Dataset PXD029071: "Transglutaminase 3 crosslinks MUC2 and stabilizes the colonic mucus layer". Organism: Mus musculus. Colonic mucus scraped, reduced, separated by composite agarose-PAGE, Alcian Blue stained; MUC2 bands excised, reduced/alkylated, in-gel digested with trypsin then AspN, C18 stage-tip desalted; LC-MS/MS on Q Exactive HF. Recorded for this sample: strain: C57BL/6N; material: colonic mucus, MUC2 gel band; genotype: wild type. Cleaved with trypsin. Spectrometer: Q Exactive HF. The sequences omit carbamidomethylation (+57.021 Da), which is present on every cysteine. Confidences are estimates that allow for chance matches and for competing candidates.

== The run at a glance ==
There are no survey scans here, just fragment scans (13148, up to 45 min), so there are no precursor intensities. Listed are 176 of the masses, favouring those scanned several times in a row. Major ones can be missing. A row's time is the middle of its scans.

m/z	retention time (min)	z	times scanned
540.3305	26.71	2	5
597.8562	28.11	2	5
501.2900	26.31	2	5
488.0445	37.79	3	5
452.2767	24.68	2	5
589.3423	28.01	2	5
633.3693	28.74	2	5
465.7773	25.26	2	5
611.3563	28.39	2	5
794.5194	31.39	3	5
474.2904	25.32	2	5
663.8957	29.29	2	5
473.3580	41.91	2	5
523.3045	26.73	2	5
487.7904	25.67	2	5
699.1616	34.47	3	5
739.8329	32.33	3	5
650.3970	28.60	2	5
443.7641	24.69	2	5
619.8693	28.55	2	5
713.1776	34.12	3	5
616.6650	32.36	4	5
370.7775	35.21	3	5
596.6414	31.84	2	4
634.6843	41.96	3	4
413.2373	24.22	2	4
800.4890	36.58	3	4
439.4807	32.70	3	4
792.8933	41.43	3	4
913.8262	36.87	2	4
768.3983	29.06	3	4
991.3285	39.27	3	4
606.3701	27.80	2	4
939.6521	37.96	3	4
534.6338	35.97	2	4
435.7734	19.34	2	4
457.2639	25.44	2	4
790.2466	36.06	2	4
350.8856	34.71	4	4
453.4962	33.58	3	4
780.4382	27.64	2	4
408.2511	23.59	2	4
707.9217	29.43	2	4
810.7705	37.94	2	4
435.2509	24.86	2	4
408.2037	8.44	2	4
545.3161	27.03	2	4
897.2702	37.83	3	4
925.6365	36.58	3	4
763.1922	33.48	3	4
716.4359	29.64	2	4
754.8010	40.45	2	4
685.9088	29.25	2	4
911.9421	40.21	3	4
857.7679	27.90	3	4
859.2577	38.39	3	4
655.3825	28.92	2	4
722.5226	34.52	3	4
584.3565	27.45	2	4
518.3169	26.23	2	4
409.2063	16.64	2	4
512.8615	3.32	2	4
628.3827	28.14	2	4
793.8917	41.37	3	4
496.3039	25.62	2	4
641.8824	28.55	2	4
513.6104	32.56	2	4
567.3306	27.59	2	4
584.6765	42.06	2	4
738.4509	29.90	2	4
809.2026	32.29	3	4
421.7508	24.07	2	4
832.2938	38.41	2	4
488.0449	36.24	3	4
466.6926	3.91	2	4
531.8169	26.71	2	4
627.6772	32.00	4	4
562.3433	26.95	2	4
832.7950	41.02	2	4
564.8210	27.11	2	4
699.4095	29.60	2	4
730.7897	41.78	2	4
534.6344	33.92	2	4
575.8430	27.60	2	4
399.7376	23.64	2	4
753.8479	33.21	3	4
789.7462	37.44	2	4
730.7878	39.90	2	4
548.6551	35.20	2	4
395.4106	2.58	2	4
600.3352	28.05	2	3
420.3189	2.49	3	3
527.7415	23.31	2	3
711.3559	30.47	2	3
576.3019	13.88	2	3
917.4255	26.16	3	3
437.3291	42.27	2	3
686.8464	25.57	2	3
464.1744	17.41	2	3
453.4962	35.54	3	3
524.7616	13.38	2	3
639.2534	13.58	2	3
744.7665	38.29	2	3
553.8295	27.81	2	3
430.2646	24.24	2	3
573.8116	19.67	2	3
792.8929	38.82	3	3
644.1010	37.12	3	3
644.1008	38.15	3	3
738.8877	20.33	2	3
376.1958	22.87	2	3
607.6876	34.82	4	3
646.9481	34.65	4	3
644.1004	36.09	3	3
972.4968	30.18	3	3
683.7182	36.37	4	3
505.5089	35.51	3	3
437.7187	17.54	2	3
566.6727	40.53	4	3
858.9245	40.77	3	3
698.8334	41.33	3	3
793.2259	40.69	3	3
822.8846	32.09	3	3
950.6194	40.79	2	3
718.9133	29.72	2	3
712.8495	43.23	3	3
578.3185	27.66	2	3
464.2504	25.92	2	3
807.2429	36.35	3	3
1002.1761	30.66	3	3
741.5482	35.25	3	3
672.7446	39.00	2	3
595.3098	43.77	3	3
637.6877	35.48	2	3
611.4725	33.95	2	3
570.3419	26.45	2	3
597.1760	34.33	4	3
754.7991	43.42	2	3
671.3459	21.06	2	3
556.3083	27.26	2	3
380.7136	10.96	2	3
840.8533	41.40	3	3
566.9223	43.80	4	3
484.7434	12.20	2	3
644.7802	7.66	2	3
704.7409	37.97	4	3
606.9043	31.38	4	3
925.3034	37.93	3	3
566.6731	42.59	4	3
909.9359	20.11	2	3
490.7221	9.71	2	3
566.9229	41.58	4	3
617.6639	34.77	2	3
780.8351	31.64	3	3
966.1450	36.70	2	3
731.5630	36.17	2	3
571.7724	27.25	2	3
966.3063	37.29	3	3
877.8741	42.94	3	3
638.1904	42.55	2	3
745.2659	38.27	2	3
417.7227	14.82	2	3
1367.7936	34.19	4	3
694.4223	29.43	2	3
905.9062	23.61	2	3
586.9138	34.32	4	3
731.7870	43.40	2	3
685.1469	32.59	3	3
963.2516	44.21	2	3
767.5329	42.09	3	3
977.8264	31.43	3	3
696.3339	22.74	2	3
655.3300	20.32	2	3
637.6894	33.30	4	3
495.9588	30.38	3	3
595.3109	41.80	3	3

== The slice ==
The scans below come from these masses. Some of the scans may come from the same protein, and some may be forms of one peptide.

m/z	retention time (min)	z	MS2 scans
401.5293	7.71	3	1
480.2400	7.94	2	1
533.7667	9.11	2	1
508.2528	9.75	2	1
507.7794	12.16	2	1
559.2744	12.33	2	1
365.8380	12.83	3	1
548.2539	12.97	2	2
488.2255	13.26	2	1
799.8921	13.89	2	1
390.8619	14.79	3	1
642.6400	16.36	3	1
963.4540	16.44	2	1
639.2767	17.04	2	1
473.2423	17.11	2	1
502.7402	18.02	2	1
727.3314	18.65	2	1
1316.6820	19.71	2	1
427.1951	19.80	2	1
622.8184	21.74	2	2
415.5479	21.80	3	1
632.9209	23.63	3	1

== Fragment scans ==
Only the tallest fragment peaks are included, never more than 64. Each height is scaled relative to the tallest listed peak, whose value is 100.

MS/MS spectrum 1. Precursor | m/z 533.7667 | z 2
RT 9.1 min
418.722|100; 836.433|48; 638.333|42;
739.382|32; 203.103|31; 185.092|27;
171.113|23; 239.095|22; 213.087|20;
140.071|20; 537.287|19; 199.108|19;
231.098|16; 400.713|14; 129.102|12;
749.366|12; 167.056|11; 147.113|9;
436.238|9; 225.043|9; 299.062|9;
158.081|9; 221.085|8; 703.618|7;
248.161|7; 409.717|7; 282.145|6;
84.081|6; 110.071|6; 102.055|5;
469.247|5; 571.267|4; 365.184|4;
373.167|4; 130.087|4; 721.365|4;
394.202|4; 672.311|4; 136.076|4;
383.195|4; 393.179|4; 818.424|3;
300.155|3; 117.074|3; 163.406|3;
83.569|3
Peak identities: y1 +K at 147.113, y2 +T at 248.161, y4 +ST at 436.238, y5 +T at 537.287, y6 +T at 638.333, y7 +T at 739.382, y8 +P at 836.433, y8++ at 418.722, y9++ +T at 469.247, b2 +ET at 231.098, y1-H2O at 129.102, y1-NH3 at 130.087, y7-H2O at 721.365, y8-H2O at 818.424, y8-H2O++ at 409.717, b2-H2O at 213.087, a1 at 102.055, a2 at 203.103, a3 at 300.155, TP-CO internal at 171.113, TP internal at 199.108, immonium K-NH3 at 84.081
Candidate peptides:
* ETPTTTSTTK (prob. 99%)
Protein: Mucin-2 (Muc2, Q80Z19)

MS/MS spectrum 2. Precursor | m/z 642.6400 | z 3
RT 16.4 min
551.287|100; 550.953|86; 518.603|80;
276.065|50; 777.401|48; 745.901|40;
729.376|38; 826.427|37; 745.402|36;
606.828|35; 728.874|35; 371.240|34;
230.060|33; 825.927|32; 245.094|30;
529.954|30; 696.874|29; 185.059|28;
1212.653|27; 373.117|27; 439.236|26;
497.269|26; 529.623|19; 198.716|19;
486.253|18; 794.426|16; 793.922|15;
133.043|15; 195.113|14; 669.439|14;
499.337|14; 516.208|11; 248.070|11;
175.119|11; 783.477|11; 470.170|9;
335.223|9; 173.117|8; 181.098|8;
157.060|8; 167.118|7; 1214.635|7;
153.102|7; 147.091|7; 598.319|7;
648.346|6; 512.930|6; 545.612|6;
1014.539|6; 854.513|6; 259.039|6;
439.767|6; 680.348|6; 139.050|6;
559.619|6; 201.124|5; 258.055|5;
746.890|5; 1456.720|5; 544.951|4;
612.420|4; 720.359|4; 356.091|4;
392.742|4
Peak identities: y1 +R at 175.119, y3 +PV at 371.240, y4 +K at 499.337, y5 +L at 612.420, y6 +G at 669.439, y6++ at 335.223, y7 +N at 783.477, y8 +A at 854.513, y11 +PTC at 1212.653, y11++ at 606.828, y12++ +M(ox) at 680.348, y13++ +P at 728.874, y14++ +P at 777.401, y14+++ at 518.603, y15++ +P at 825.927, y15+++ at 550.953, b2 +CD at 276.065, b3 +P at 373.117, b4 +P at 470.170, y11-NH3++ at 598.319, y12-CH4SO++ at 648.346, y13-CH4SO++ at 696.874, y13-NH3++ at 720.359, y14-CH4SO++ at 745.402, y15-CH4SO++ at 793.922, b2-H2O at 258.055, a1 at 133.043, a2 at 248.070, y15+++ 13C at 551.287, y13++ 13C at 729.376, y14-CH4SO++ 13C at 745.901, y15-CH4SO++ 13C at 794.426, y15++ 13C at 826.427
Candidate peptides:
* CDPPPM(ox)PTCANGLKPVR (prob. 99%)
Protein: Mucin-2 (Muc2, Q80Z19)

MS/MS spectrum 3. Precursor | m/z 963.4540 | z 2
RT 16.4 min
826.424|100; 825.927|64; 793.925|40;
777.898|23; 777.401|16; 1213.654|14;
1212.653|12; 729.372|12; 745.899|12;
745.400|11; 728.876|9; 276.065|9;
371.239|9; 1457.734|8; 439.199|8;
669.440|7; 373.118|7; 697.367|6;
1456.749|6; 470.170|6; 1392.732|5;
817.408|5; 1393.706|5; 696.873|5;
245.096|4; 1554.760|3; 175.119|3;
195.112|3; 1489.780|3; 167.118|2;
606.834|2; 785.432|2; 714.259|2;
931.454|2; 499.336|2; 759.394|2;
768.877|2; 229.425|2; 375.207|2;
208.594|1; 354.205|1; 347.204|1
Same neutral mass as scan 2, at another charge and at about the same time. The peaks in common include scan 2's y3, y4, y6, y11, y11++, y13++, y14++ and y15++.
Peak identities: y1 +R at 175.119, y3 +PV at 371.239, y4 +K at 499.336, y6 +GL at 669.440, y11 at 1212.653, y11++ at 606.834, y13 +PM(ox) at 1456.749, y13++ at 728.876, y14++ +P at 777.401, y15++ +P at 825.927, b2 +CD at 276.065, b3 +P at 373.118, b4 +P at 470.170, b6 +PM(ox) at 714.259, y13-CH4SO++ at 696.873, y14-CH4SO++ at 745.400, y15-CH4SO++ at 793.925, y15-NH3++ at 817.408, parent-CH4SO++ at 931.454, PPPM(ox) internal at 439.199, y13++ 13C at 729.372, y14-CH4SO++ 13C at 745.899, y14++ 13C at 777.898, y15++ 13C at 826.424, y11 13C at 1213.654
Candidate peptides:
* CDPPPM(ox)PTCANGLKPVR (prob. 99%)
Protein: Mucin-2 (Muc2, Q80Z19)

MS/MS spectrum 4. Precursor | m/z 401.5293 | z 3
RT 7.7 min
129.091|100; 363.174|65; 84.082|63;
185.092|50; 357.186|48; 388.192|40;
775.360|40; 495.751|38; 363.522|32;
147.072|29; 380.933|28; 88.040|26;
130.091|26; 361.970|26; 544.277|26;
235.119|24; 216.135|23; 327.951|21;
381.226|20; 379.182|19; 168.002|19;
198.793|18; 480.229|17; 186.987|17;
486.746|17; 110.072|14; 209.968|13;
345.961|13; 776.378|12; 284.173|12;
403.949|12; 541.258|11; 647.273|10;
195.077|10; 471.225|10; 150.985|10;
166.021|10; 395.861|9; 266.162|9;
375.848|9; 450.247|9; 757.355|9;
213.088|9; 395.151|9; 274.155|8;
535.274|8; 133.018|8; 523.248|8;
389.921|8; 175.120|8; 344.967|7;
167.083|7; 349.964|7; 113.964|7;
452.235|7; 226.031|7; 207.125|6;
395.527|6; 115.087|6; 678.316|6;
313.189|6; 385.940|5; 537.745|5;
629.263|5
Peak identities: y2 +HK at 284.173, y3 +P at 381.226, y4 +C at 541.258, y5 +H at 678.316, y6 +P at 775.360, y6++ at 388.192, y7++ +K at 452.235, y8++ +S at 495.751, y9++ +P at 544.277, b2 +DP at 213.088, y2-H2O at 266.162, y4-H2O at 523.248, y8-H2O++ at 486.746, y9-H2O++ at 535.274, b2-H2O at 195.077, a1 at 88.040, a2 at 185.092, parent-H2O+++ at 395.527, parent-NH3+++ at 395.861, PSK internal at 313.189, PHC internal at 395.151, SKPH internal at 450.247, PHCPH internal at 629.263, immonium K-NH3 at 84.082, immonium H at 110.072
Candidate peptides:
* DPSKPHCPHK (prob. 99%)
Protein: Mucin-2 (Muc2, Q80Z19)

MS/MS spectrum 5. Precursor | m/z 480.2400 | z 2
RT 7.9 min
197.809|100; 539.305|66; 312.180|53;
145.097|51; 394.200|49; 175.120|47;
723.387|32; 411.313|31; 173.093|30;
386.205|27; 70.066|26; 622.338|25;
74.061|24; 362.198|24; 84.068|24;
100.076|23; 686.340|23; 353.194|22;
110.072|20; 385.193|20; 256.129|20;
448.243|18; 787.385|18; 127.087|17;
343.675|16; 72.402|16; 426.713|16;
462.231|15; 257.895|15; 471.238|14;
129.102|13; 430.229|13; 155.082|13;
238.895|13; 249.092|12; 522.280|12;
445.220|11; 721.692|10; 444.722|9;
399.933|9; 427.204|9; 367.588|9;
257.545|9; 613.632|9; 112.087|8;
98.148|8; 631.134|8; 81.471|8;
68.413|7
Peak identities: y1 +R at 175.120, y2 +H at 312.180, y4 +QV at 539.305, y5 +M(ox) at 686.340, y5++ at 343.675, y6 +T at 787.385, y6++ at 394.200, y7++ +T at 444.722, b2 +AT at 173.093, y4-NH3 at 522.280, y6-CH4SO++ at 362.198, y6-H2O++ at 385.193, b2-H2O at 155.082, b3-H2O at 256.129, a2 at 145.097, parent-CH4SO++ at 448.243, parent-H2O++ at 471.238, TM(ox) internal at 249.092, immonium T at 74.061, immonium H at 110.072, immonium R-NH3 at 112.087
Candidate peptides:
* ATTM(ox)QVHR (prob. 99%)
Protein: Epiplakin (Eppk1, Q8R0W0)

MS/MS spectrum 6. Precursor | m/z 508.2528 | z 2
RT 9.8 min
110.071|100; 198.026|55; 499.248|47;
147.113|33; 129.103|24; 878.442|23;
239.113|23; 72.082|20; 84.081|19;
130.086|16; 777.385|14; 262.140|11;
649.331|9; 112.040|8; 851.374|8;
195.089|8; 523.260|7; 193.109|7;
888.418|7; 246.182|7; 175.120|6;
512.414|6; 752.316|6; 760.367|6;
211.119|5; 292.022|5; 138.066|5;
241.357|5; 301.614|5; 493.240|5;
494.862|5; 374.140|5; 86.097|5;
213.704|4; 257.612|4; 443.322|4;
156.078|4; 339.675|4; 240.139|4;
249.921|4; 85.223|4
Peak identities: y1 +K at 147.113, y2 +V at 246.182, y4 +CS at 493.240, y6 +GV at 649.331, y7 +Q at 777.385, y8 +T at 878.442, b2 +HT at 239.113, b5 +QGV at 523.260, b5++ at 262.140, y1-H2O at 129.103, y1-NH3 at 130.086, y7-NH3 at 760.367, b7-H2O at 752.316, b8-H2O at 851.374, a2 at 211.119, parent-H2O++ at 499.248, immonium V at 72.082, immonium K-NH3 at 84.081, immonium H at 110.071
Candidate peptides:
* HTQGVCSVK (prob. 99%)
Protein: Mucin-2 (Muc2, Q80Z19)

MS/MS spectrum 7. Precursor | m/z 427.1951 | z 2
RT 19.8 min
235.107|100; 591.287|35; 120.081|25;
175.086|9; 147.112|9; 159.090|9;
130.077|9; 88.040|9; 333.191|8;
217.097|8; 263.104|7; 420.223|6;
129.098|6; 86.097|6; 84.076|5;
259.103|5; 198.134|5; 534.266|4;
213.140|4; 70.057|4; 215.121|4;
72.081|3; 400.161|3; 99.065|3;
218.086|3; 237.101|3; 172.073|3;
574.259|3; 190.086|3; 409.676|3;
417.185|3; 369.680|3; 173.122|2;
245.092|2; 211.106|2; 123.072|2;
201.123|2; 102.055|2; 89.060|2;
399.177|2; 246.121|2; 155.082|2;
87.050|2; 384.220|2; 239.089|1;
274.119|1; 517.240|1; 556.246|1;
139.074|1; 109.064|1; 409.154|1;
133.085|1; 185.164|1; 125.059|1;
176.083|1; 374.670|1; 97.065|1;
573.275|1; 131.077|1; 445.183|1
Peak identities: y1 +K at 147.112, y2 +W at 333.191, y3 +S at 420.223, y4 +N at 534.266, y5 +G at 591.287, y6++ +F at 369.680, b2 +DF at 263.104, y4-NH3 at 517.240, y5-H2O at 573.275, y5-NH3 at 574.259, b2-H2O at 245.092, a1 at 88.040, a2 at 235.107, SW-CO internal at 246.121, GNS internal at 259.103, SW internal at 274.119, GNSW internal at 445.183, immonium F at 120.081, immonium W at 159.090
Candidate peptides:
* DFGNSWK (prob. 99%)
Protein: Mucin-2 (Muc2, Q80Z19)

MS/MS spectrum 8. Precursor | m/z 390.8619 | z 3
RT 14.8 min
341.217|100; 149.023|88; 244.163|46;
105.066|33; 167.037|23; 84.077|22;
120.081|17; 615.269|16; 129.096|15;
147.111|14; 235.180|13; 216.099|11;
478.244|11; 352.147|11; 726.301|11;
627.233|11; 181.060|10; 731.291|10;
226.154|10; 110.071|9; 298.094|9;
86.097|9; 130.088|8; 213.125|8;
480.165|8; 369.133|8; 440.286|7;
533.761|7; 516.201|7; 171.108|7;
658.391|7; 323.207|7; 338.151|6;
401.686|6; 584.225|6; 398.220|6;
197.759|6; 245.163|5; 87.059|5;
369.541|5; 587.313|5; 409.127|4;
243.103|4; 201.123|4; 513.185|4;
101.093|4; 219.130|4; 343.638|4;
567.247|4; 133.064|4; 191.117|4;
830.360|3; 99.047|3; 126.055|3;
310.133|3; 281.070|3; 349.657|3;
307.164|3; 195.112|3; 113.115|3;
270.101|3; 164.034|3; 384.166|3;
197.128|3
Peak identities: y1 +K at 147.111, y2 +P at 244.163, y3 +P at 341.217, y4 +V at 440.286, y6 +AF at 658.391, y8++ +CH at 478.244, b2 +SQ at 216.099, b4 +CH at 513.185, b5 +A at 584.225, b6 +F at 731.291, b7 +V at 830.360, y1-NH3 at 130.088, y2-H2O at 226.154, y3-H2O at 323.207, y9-NH3++ at 533.761, CHA internal at 369.133, CHAF internal at 516.201, immonium H at 110.071, immonium F at 120.081
Candidate peptides:
* SQCHAFVPPK (prob. 99%)
Protein: Mucin-2 (Muc2, Q80Z19)

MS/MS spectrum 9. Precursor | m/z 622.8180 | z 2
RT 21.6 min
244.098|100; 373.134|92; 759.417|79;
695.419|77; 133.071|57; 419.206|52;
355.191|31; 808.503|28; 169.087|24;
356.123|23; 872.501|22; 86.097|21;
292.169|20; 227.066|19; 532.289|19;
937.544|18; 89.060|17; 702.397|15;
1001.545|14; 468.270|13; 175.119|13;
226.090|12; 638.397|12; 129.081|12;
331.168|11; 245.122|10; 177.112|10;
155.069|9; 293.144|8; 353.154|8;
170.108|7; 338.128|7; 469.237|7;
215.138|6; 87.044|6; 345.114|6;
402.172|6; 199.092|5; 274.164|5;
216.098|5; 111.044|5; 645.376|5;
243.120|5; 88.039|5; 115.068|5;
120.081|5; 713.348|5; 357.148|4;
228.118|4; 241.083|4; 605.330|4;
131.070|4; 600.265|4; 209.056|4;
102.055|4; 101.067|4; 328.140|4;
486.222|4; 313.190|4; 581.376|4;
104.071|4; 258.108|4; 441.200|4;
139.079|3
Peak identities: y1 +R at 175.119, y3 +PM(ox) at 419.206, y4 +I at 532.289, y5 +I at 645.376, y6 +G at 702.397, y7 +G at 759.417, y8 +I at 872.501, y9 +E at 1001.545, b3 +DQE at 373.134, b4 +I at 486.222, b6 +GG at 600.265, b7 +I at 713.348, y5-CH4SO at 581.376, y6-CH4SO at 638.397, y7-CH4SO at 695.419, y8-CH4SO at 808.503, y9-CH4SO at 937.544, b2-NH3 at 227.066, a1 at 88.039, a2 at 216.098, immonium L/I at 86.097, immonium E at 102.055
Candidate peptides:
* DQEIGGIIPM(ox)R (prob. 98%)
Protein: Mucin-2 (Muc2, Q80Z19)

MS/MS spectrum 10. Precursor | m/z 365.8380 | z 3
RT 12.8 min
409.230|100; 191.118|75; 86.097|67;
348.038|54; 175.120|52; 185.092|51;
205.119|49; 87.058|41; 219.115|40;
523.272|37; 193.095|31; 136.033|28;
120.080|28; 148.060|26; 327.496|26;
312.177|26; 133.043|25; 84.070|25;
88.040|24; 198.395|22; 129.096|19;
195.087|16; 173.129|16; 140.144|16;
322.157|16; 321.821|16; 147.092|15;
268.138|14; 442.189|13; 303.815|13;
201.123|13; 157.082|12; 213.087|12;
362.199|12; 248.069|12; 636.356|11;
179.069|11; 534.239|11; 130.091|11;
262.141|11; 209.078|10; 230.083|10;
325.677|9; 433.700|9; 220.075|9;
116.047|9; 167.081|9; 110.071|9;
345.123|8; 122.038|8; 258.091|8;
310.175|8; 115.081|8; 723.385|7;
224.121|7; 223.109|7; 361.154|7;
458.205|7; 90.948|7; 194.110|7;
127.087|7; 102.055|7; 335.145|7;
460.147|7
Peak identities: y1 +R at 175.120, y2 +H at 312.177, y3 +P at 409.230, y3++ at 205.119, y4 +N at 523.272, y4++ at 262.141, y5 +L at 636.356, y6 +S at 723.385, y6++ at 362.199, y8+++ +PC at 327.496, b2 +DP at 213.087, b4 +CS at 460.147, y7-NH3++ at 433.700, a1 at 88.040, a2 at 185.092, a3 at 345.123, CSL internal at 361.154, PCSL internal at 458.205, immonium L/I at 86.097, immonium H at 110.071, immonium C(cam) at 133.043
Candidate peptides:
* DPCSLNPHR (prob. 99%)
Protein: Mucin-2 (Muc2, Q80Z19)

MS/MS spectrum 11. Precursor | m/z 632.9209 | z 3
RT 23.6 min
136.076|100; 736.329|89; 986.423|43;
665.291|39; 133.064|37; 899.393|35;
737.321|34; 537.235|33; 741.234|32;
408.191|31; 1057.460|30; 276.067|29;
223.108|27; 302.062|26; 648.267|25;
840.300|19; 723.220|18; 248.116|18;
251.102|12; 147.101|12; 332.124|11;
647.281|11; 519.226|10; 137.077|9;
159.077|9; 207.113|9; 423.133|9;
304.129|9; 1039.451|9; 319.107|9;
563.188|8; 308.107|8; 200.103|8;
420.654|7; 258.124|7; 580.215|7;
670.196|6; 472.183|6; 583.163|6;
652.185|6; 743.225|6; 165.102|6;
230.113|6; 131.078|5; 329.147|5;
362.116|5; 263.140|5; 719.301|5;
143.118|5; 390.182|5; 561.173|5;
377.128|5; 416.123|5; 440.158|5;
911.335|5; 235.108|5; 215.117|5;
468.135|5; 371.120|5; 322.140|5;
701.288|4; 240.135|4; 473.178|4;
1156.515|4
Peak identities: y3 +CTK at 408.191, y4 +E at 537.235, y5 +Q at 665.291, y6 +A at 736.329, y7 +Y at 899.393, y8 +S at 986.423, y9 +A at 1057.460, b2 +DC at 276.067, b3 +F at 423.133, b4 +C at 583.163, b5 +S at 670.196, b6 +A at 741.234, b7 +V at 840.300, b8 +A at 911.335, y3-H2O at 390.182, y4-H2O at 519.226, y5-H2O at 647.281, y5-NH3 at 648.267, y6-NH3 at 719.301, y9-H2O at 1039.451, b5-H2O at 652.185, b6-H2O at 723.220, SA internal at 159.077, AQ internal at 200.103, YA-CO internal at 207.113, SY-CO internal at 223.108, YA internal at 235.108, SY internal at 251.102, ASY-H2O internal at 304.129, CF internal at 308.107, CSA internal at 319.107, ASY internal at 322.140, AQE internal at 329.147, CFC internal at 468.135, immonium Y at 136.076
Candidate peptides:
* DCFCSAVASYAQECTK (prob. 99%)
Protein: Mucin-2 (Muc2, Q80Z19)

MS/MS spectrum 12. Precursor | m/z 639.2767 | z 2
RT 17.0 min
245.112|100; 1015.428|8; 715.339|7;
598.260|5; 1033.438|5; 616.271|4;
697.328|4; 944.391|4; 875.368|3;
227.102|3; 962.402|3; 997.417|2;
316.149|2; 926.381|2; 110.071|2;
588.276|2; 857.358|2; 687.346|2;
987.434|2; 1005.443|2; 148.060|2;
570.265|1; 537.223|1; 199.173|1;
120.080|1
Peak identities: y1 +E at 148.060, y2 +P at 245.112, y3 +A at 316.149, b5 at 616.271, b6 +V at 715.339, b7 +C at 875.368, b8 +S at 962.402, b9 +A at 1033.438, y2-H2O at 227.102, b5-H2O at 598.260, b6-H2O at 697.328, b7-H2O at 857.358, b8-H2O at 944.391, b9-H2O at 1015.428, a5 at 588.276, a6 at 687.346, a9 at 1005.443, immonium H at 110.071, immonium F at 120.080
Candidate peptides:
* ETFTHVCSAPE (prob. 99%)
Protein: Mucin-2 (Muc2, Q80Z19)

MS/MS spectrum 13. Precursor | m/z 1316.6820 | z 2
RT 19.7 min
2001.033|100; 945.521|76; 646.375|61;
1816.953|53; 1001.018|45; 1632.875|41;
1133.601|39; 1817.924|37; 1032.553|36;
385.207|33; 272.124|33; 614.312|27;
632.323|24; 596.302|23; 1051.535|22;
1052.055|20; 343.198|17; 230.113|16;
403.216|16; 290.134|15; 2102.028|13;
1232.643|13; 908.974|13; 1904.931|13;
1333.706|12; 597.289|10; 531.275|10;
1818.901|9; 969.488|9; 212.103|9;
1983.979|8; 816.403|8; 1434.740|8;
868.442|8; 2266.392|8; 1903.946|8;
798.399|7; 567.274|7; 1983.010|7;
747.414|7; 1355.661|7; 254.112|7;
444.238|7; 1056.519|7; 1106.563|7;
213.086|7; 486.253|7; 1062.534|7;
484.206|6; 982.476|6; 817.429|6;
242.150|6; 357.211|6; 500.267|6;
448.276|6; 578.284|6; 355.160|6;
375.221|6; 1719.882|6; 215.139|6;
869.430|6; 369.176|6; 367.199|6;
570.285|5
Peak identities: y4 at 448.276, y6 +PT at 646.375, y7 +T at 747.414, y9 +PT at 945.521, y10 +S at 1032.553, y11 +T at 1133.601, y13 +TV at 1333.706, y16 +PTT at 1632.875, y17 +S at 1719.882, y18 +P at 1816.953, y18++ at 908.974, y20 +PS at 2001.033, y20++ at 1001.018, y21++ +T at 1051.535, b3 +STT at 290.134, b4 +I at 403.216, b5 +Q at 531.275, b6 +T at 632.323, b8 +PS at 816.403, y20-H2O at 1983.010, y20-NH3 at 1983.979, y22-H2O++ at 1106.563, b3-H2O at 272.124, b4-H2O at 385.207, b6-H2O at 614.312, b8-H2O at 798.399, b10-H2O at 982.476, a4 at 375.221, QT-H2O internal at 212.103, TI internal at 215.139, QT internal at 230.113, IQ internal at 242.150, TIQ internal at 343.198, PSPS internal at 369.176, PTTTV internal at 500.267, PSPSPT internal at 567.274
Candidate peptides:
* STTIQTPSPSPTTTVTSPTTPTTTVK (prob. 99%)
Protein: Mucin-2 (Muc2, Q80Z19)

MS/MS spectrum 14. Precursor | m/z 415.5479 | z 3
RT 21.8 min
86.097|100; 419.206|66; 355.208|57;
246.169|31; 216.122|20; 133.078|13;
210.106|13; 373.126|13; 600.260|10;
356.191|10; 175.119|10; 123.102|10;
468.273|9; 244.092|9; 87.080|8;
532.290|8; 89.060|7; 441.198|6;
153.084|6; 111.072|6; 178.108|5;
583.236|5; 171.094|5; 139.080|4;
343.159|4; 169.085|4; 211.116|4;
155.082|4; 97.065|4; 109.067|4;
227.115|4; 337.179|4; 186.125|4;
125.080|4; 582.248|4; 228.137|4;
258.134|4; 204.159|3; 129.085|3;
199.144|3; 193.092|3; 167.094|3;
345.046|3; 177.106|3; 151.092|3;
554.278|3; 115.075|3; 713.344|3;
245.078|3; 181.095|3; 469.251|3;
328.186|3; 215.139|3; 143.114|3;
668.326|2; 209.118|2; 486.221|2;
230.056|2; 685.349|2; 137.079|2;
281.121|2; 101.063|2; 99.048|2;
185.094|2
Same neutral mass as scan 9, in a different charge state and at about the same time. The peaks in common include that scan's b4, b6, b7, y1, y3 and y4.
Peak identities: y1 +R at 175.119, y3 +PM(ox) at 419.206, y3++ at 210.106, y4 +I at 532.290, b2 +DQ at 244.092, b4 +EI at 486.221, b6 +GG at 600.260, b7 +I at 713.344, y3-CH4SO at 355.208, y3-CH4SO++ at 178.108, y4-NH3++ at 258.134, b6-H2O at 582.248, b6-NH3 at 583.236, a7 at 685.349, immonium L/I at 86.097
Candidate peptides:
* DQEIGGIIPM(ox)R (prob. 98%)
Protein: Mucin-2 (Muc2, Q80Z19)

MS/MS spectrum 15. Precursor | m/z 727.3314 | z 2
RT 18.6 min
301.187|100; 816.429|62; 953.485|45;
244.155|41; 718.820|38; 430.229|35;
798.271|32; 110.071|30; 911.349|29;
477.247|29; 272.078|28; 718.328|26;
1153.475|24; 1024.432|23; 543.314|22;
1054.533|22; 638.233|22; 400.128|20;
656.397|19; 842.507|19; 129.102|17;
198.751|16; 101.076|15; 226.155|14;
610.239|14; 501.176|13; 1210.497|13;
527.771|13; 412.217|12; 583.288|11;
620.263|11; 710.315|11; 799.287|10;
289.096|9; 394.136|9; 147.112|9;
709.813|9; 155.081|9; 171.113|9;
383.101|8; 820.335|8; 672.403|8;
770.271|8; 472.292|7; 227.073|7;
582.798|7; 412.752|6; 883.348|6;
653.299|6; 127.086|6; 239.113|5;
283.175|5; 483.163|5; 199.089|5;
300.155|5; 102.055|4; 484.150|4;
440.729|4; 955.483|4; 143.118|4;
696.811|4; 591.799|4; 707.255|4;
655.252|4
Peak identities: y1 +K at 147.112, y3 +GP at 301.187, y4 +E at 430.229, y5 +I at 543.314, y6 +I at 656.397, y7 +C at 816.429, y8 +H at 953.485, y8++ at 477.247, y9 +T at 1054.533, y9++ at 527.771, y10++ +Q(-nh3) at 583.288, b2 +CQ at 289.096, b3 +Q(-nh3) at 400.128, b4 +T at 501.176, b5 +H at 638.233, b6 +C at 798.271, b7 +I at 911.349, b8 +I at 1024.432, b9 +E at 1153.475, b10 +G at 1210.497, y1-H2O at 129.102, y2-H2O at 226.155, y3-H2O at 283.175, y4-H2O at 412.217, b3-NH3 at 383.101, b4-H2O at 483.163, b4-NH3 at 484.150, a5 at 610.239, a6 at 770.271, a7 at 883.348, parent-H2O++ at 718.328, parent-NH3++ at 718.820, GP-CO internal at 127.086, GP internal at 155.081, TH internal at 239.113, IEG internal at 300.155, immonium E at 102.055, immonium H at 110.071
Candidate peptides:
* CQQ(-nh3)THCIIEGPK (prob. 75%)
Protein: Mucin-2 (Muc2, Q80Z19), if the peptide is right

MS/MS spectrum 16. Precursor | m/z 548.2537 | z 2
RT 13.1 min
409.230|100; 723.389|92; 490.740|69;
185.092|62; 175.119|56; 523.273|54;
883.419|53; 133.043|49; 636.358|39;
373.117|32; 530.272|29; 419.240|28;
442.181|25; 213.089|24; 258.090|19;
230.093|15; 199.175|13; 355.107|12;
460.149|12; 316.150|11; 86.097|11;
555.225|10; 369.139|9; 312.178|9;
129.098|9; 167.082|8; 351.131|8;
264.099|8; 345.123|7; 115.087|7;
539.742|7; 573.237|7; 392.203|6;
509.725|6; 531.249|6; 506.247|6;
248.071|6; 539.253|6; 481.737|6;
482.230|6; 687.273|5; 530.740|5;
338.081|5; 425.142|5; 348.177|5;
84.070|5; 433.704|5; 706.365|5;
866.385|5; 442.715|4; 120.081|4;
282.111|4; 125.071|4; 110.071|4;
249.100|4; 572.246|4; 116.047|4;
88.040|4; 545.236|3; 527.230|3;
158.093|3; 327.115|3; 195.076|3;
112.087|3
Same neutral mass as scan 10, in a different charge state and at about the same time. Shared peaks include that scan's b2, b4, y1, y2, y3, y4, y5 and y6.
Peak identities: y1 +R at 175.119, y2 +H at 312.178, y3 +P at 409.230, y4 +N at 523.273, y5 +L at 636.358, y6 +S at 723.389, y7 +C at 883.419, y8++ +P at 490.740, b2 +DP at 213.089, b3 +C at 373.117, b4 +S at 460.149, b5 +L at 573.237, b6 +N at 687.273, y1-NH3 at 158.093, y3-NH3 at 392.203, y4-NH3 at 506.247, y6-NH3 at 706.365, y7-NH3 at 866.385, y7-NH3++ at 433.704, y8-H2O++ at 481.737, y8-NH3++ at 482.230, b2-H2O at 195.076, b3-H2O at 355.107, b5-H2O at 555.225, a1 at 88.040, a2 at 185.092, a3 at 345.123, a5 at 545.236, parent-H2O++ at 539.253, parent-NH3++ at 539.742, PC-CO internal at 230.093, CS internal at 248.071, PC internal at 258.090, PCSLN internal at 572.246, immonium L/I at 86.097, immonium H at 110.071, immonium R-NH3 at 112.087, immonium C(cam) at 133.043
Candidate peptides:
* DPCSLNPHR (prob. 99%)
Protein: Mucin-2 (Muc2, Q80Z19)

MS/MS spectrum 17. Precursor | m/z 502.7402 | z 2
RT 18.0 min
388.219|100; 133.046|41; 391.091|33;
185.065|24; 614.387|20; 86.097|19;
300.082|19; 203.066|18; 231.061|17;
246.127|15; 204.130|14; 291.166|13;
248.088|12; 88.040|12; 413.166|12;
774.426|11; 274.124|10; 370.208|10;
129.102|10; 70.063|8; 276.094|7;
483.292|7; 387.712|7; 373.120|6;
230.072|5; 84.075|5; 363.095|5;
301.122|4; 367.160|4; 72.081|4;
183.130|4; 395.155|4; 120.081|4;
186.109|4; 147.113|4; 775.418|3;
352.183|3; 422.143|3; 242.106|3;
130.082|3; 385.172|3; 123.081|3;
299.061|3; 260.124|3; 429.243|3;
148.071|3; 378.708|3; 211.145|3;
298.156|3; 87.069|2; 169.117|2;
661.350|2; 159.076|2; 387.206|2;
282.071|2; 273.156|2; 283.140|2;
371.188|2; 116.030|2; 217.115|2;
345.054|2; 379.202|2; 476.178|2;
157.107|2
Peak identities: y1 +K at 147.113, y3 +SG at 291.166, y4 +P at 388.219, y6 +IL at 614.387, y7++ +C at 387.712, b2 +DD at 231.061, b3 +C at 391.091, y1-H2O at 129.102, y3-H2O at 273.156, y4-H2O at 370.208, y4-NH3 at 371.188, y5-H2O at 483.292, y7-H2O++ at 378.708, y7-NH3++ at 379.202, a1 at 88.040, a2 at 203.066, a3 at 363.095, LP internal at 211.145, CI-CO internal at 246.127, CI internal at 274.124, CIL internal at 387.206, immonium L/I at 86.097
Candidate peptides:
* DDCILPSGK (prob. 99%)
Protein: Mucin-2 (Muc2, Q80Z19)

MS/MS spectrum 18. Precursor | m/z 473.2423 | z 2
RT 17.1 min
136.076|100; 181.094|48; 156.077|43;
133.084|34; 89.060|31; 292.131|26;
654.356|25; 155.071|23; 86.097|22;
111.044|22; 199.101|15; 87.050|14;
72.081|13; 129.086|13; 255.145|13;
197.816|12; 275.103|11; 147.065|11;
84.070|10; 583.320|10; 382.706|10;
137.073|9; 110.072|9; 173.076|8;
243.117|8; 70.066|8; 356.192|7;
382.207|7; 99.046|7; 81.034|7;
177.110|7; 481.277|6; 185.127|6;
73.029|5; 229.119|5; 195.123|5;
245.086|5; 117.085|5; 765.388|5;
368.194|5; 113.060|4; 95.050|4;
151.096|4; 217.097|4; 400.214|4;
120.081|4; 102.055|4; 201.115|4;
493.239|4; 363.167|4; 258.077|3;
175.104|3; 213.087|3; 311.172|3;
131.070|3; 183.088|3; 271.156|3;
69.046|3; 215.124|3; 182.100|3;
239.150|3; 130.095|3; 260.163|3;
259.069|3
Peak identities: y1 +H at 156.077, y2 +V at 255.145, y3 +T at 356.192, y6 +GGL at 583.320, y7 +A at 654.356, b2 +YQ at 292.131, b3 +A at 363.167, y8-NH3 at 765.388, y8-H2O++ at 382.706, b2-NH3 at 275.103, immonium V at 72.081, immonium L/I at 86.097, immonium H at 110.072, immonium Y at 136.076
Candidate peptides:
* YQAGGLTVH (prob. 98%)
Protein: Epiplakin (Eppk1, Q8R0W0)

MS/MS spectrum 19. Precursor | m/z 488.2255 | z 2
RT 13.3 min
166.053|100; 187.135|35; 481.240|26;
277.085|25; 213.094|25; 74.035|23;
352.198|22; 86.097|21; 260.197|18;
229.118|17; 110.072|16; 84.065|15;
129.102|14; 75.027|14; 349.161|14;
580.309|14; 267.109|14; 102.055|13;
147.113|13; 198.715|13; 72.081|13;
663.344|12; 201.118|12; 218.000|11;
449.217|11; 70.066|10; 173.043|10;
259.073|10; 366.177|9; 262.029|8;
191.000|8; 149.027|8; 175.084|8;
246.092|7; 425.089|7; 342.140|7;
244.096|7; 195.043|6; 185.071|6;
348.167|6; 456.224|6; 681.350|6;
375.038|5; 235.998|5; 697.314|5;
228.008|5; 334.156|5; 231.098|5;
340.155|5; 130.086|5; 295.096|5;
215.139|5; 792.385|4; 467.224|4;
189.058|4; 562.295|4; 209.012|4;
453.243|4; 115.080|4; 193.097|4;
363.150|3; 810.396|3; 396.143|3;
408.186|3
Peak identities: y1 +M(ox) at 166.053, y2 +E at 295.096, y3 +T at 396.143, b2 +TI at 215.139, b3 +H at 352.198, b4 +E at 481.240, b5 +V at 580.309, b6 +T at 681.350, b7 +E at 810.396, y2-CH4SO at 231.098, y2-H2O at 277.085, y6-CH4SO at 697.314, b5-H2O at 562.295, b6-H2O at 663.344, b7-H2O at 792.385, a4 at 453.243, parent-CH4SO++ at 456.224, HEV-H2O internal at 348.167, HEV internal at 366.177, HEVT internal at 467.224, immonium V at 72.081, immonium L/I at 86.097, immonium E at 102.055, immonium H at 110.072
Candidate peptides:
* TIHEVTEM(ox) (prob. 99%)
Protein: Epiplakin (Eppk1, Q8R0W0)

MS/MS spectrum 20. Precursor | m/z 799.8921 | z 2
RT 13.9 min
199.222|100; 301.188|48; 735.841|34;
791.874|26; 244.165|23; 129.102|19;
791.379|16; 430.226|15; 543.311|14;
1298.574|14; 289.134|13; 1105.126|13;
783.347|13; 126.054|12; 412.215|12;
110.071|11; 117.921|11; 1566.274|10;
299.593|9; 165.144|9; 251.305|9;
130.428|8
Peak identities: y2 +PK at 244.165, y3 +G at 301.188, y4 +E at 430.226, y5 +I at 543.311, y12++ at 735.841, b2 +KC at 289.134, b6 at 783.347, b10 at 1298.574, y1-H2O at 129.102, y4-H2O at 412.215, parent-NH3++ at 791.379, immonium H at 110.071, parent-NH3++ 13C at 791.874
Candidate peptides:
* KCQQTHCIIEGPK (prob. 99%)
Protein: Mucin-2 (Muc2, Q80Z19)

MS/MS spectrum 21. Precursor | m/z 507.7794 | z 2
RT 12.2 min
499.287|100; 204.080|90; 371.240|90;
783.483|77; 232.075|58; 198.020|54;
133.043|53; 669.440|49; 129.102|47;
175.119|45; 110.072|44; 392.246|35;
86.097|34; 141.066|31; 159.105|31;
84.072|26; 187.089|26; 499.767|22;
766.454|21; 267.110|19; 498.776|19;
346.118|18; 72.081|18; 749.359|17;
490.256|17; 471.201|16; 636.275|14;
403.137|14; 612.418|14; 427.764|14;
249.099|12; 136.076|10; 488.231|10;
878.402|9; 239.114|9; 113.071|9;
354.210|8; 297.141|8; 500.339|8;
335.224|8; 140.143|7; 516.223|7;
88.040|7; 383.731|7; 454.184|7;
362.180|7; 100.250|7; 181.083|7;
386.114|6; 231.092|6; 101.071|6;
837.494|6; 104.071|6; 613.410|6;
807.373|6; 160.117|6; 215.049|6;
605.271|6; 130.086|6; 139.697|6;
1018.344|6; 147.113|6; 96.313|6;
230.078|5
Compared with scan 3, this peptide measures about 911.35 Da lighter. Recurring here: that scan's y1, y3 and y6.
Peak identities: y1 +R at 175.119, y3 +PV at 371.240, y5 +LK at 612.418, y6 +G at 669.440, y6++ at 335.224, y7 +N at 783.483, y7++ at 392.246, y8++ +A at 427.764, b2 +CA at 232.075, b3 +N at 346.118, b4 +G at 403.137, b5 +L at 516.223, y3-NH3 at 354.210, y7-NH3 at 766.454, y7-NH3++ at 383.731, y8-NH3 at 837.494, b4-NH3 at 386.114, b7-H2O++ at 362.180, a1 at 133.043, a2 at 204.080, a5 at 488.231, parent-H2O++ at 498.776, immonium V at 72.081, immonium L/I at 86.097
Candidate peptides:
* CANGLKPVR (prob. 99%)
Protein: Mucin-2 (Muc2, Q80Z19)

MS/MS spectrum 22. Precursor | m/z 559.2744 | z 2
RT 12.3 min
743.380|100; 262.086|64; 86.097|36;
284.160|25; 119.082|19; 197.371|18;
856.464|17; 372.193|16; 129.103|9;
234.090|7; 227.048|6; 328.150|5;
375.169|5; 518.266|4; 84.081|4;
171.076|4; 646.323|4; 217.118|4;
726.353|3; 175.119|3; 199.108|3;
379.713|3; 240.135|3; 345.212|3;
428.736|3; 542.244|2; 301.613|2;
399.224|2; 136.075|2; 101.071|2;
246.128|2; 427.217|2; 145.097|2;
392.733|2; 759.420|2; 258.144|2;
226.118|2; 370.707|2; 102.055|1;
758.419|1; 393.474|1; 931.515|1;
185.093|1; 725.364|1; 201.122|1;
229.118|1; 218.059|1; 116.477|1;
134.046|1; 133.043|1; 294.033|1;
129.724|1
Peak identities: y1 +R at 175.119, y4 +NQT at 518.266, y5 +Q at 646.323, y6 +P at 743.380, y6++ at 372.193, y7 +I at 856.464, y7++ at 428.736, b2 +TC at 262.086, b3 +I at 375.169, y6-H2O at 725.364, y6-NH3 at 726.353, a2 at 234.090, PQ internal at 226.118, immonium L/I at 86.097, immonium Q at 101.071, immonium C(cam) at 133.043
Candidate peptides:
* TCIPQNQTR (prob. 98%)
Protein: Mucin-2 (Muc2, Q80Z19)

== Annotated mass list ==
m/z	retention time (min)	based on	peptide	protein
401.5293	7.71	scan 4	DPSKPHCPHK	Muc2
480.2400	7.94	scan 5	ATTM(ox)QVHR	Eppk1
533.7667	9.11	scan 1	ETPTTTSTTK	Muc2
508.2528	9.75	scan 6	HTQGVCSVK	Muc2
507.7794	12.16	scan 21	CANGLKPVR	Muc2
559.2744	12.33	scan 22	TCIPQNQTR	Muc2
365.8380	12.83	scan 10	DPCSLNPHR	Muc2
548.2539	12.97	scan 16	DPCSLNPHR	Muc2
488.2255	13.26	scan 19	TIHEVTEM(ox)	Eppk1
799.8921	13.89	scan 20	KCQQTHCIIEGPK	Muc2
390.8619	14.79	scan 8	SQCHAFVPPK	Muc2
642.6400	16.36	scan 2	CDPPPM(ox)PTCANGLKPVR	Muc2
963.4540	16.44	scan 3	CDPPPM(ox)PTCANGLKPVR	Muc2
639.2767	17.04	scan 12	ETFTHVCSAPE	Muc2
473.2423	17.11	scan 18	YQAGGLTVH	Eppk1
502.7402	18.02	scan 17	DDCILPSGK	Muc2
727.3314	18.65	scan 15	CQQ(-nh3)THCIIEGPK (uncertain)	Muc2, if the peptide is right
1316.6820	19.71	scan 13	STTIQTPSPSPTTTVTSPTTPTTTVK	Muc2
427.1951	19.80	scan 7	DFGNSWK	Muc2
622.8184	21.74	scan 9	DQEIGGIIPM(ox)R	Muc2
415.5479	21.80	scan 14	DQEIGGIIPM(ox)R	Muc2
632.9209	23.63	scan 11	DCFCSAVASYAQECTK	Muc2

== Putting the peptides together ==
- Scans 1, 2, 3, 4, 6, 7, 8, 9, 10, 11, 12, 13, 14, 16, 17, 20, 21 and 22: 15 peptides of Mucin-2 (Muc2, Q80Z19). These scans cover residues 1014-1020, 1033-1041, 1087-1102, 1318-1328, 2944-2954, 2981-2990, 3525-3550, 3849-3865, 4032-4040, 4056-4065, 4099-4108, 4150-4158, 4385-4397 and 4460-4468 of its 4576 residues. Scan 15 may belong here too.
- Scans 5, 18 and 19: 3 peptides of Epiplakin (Eppk1, Q8R0W0). These scans cover residues 2483-2491, 2629-2636 and 2729-2736 of its 6548 residues.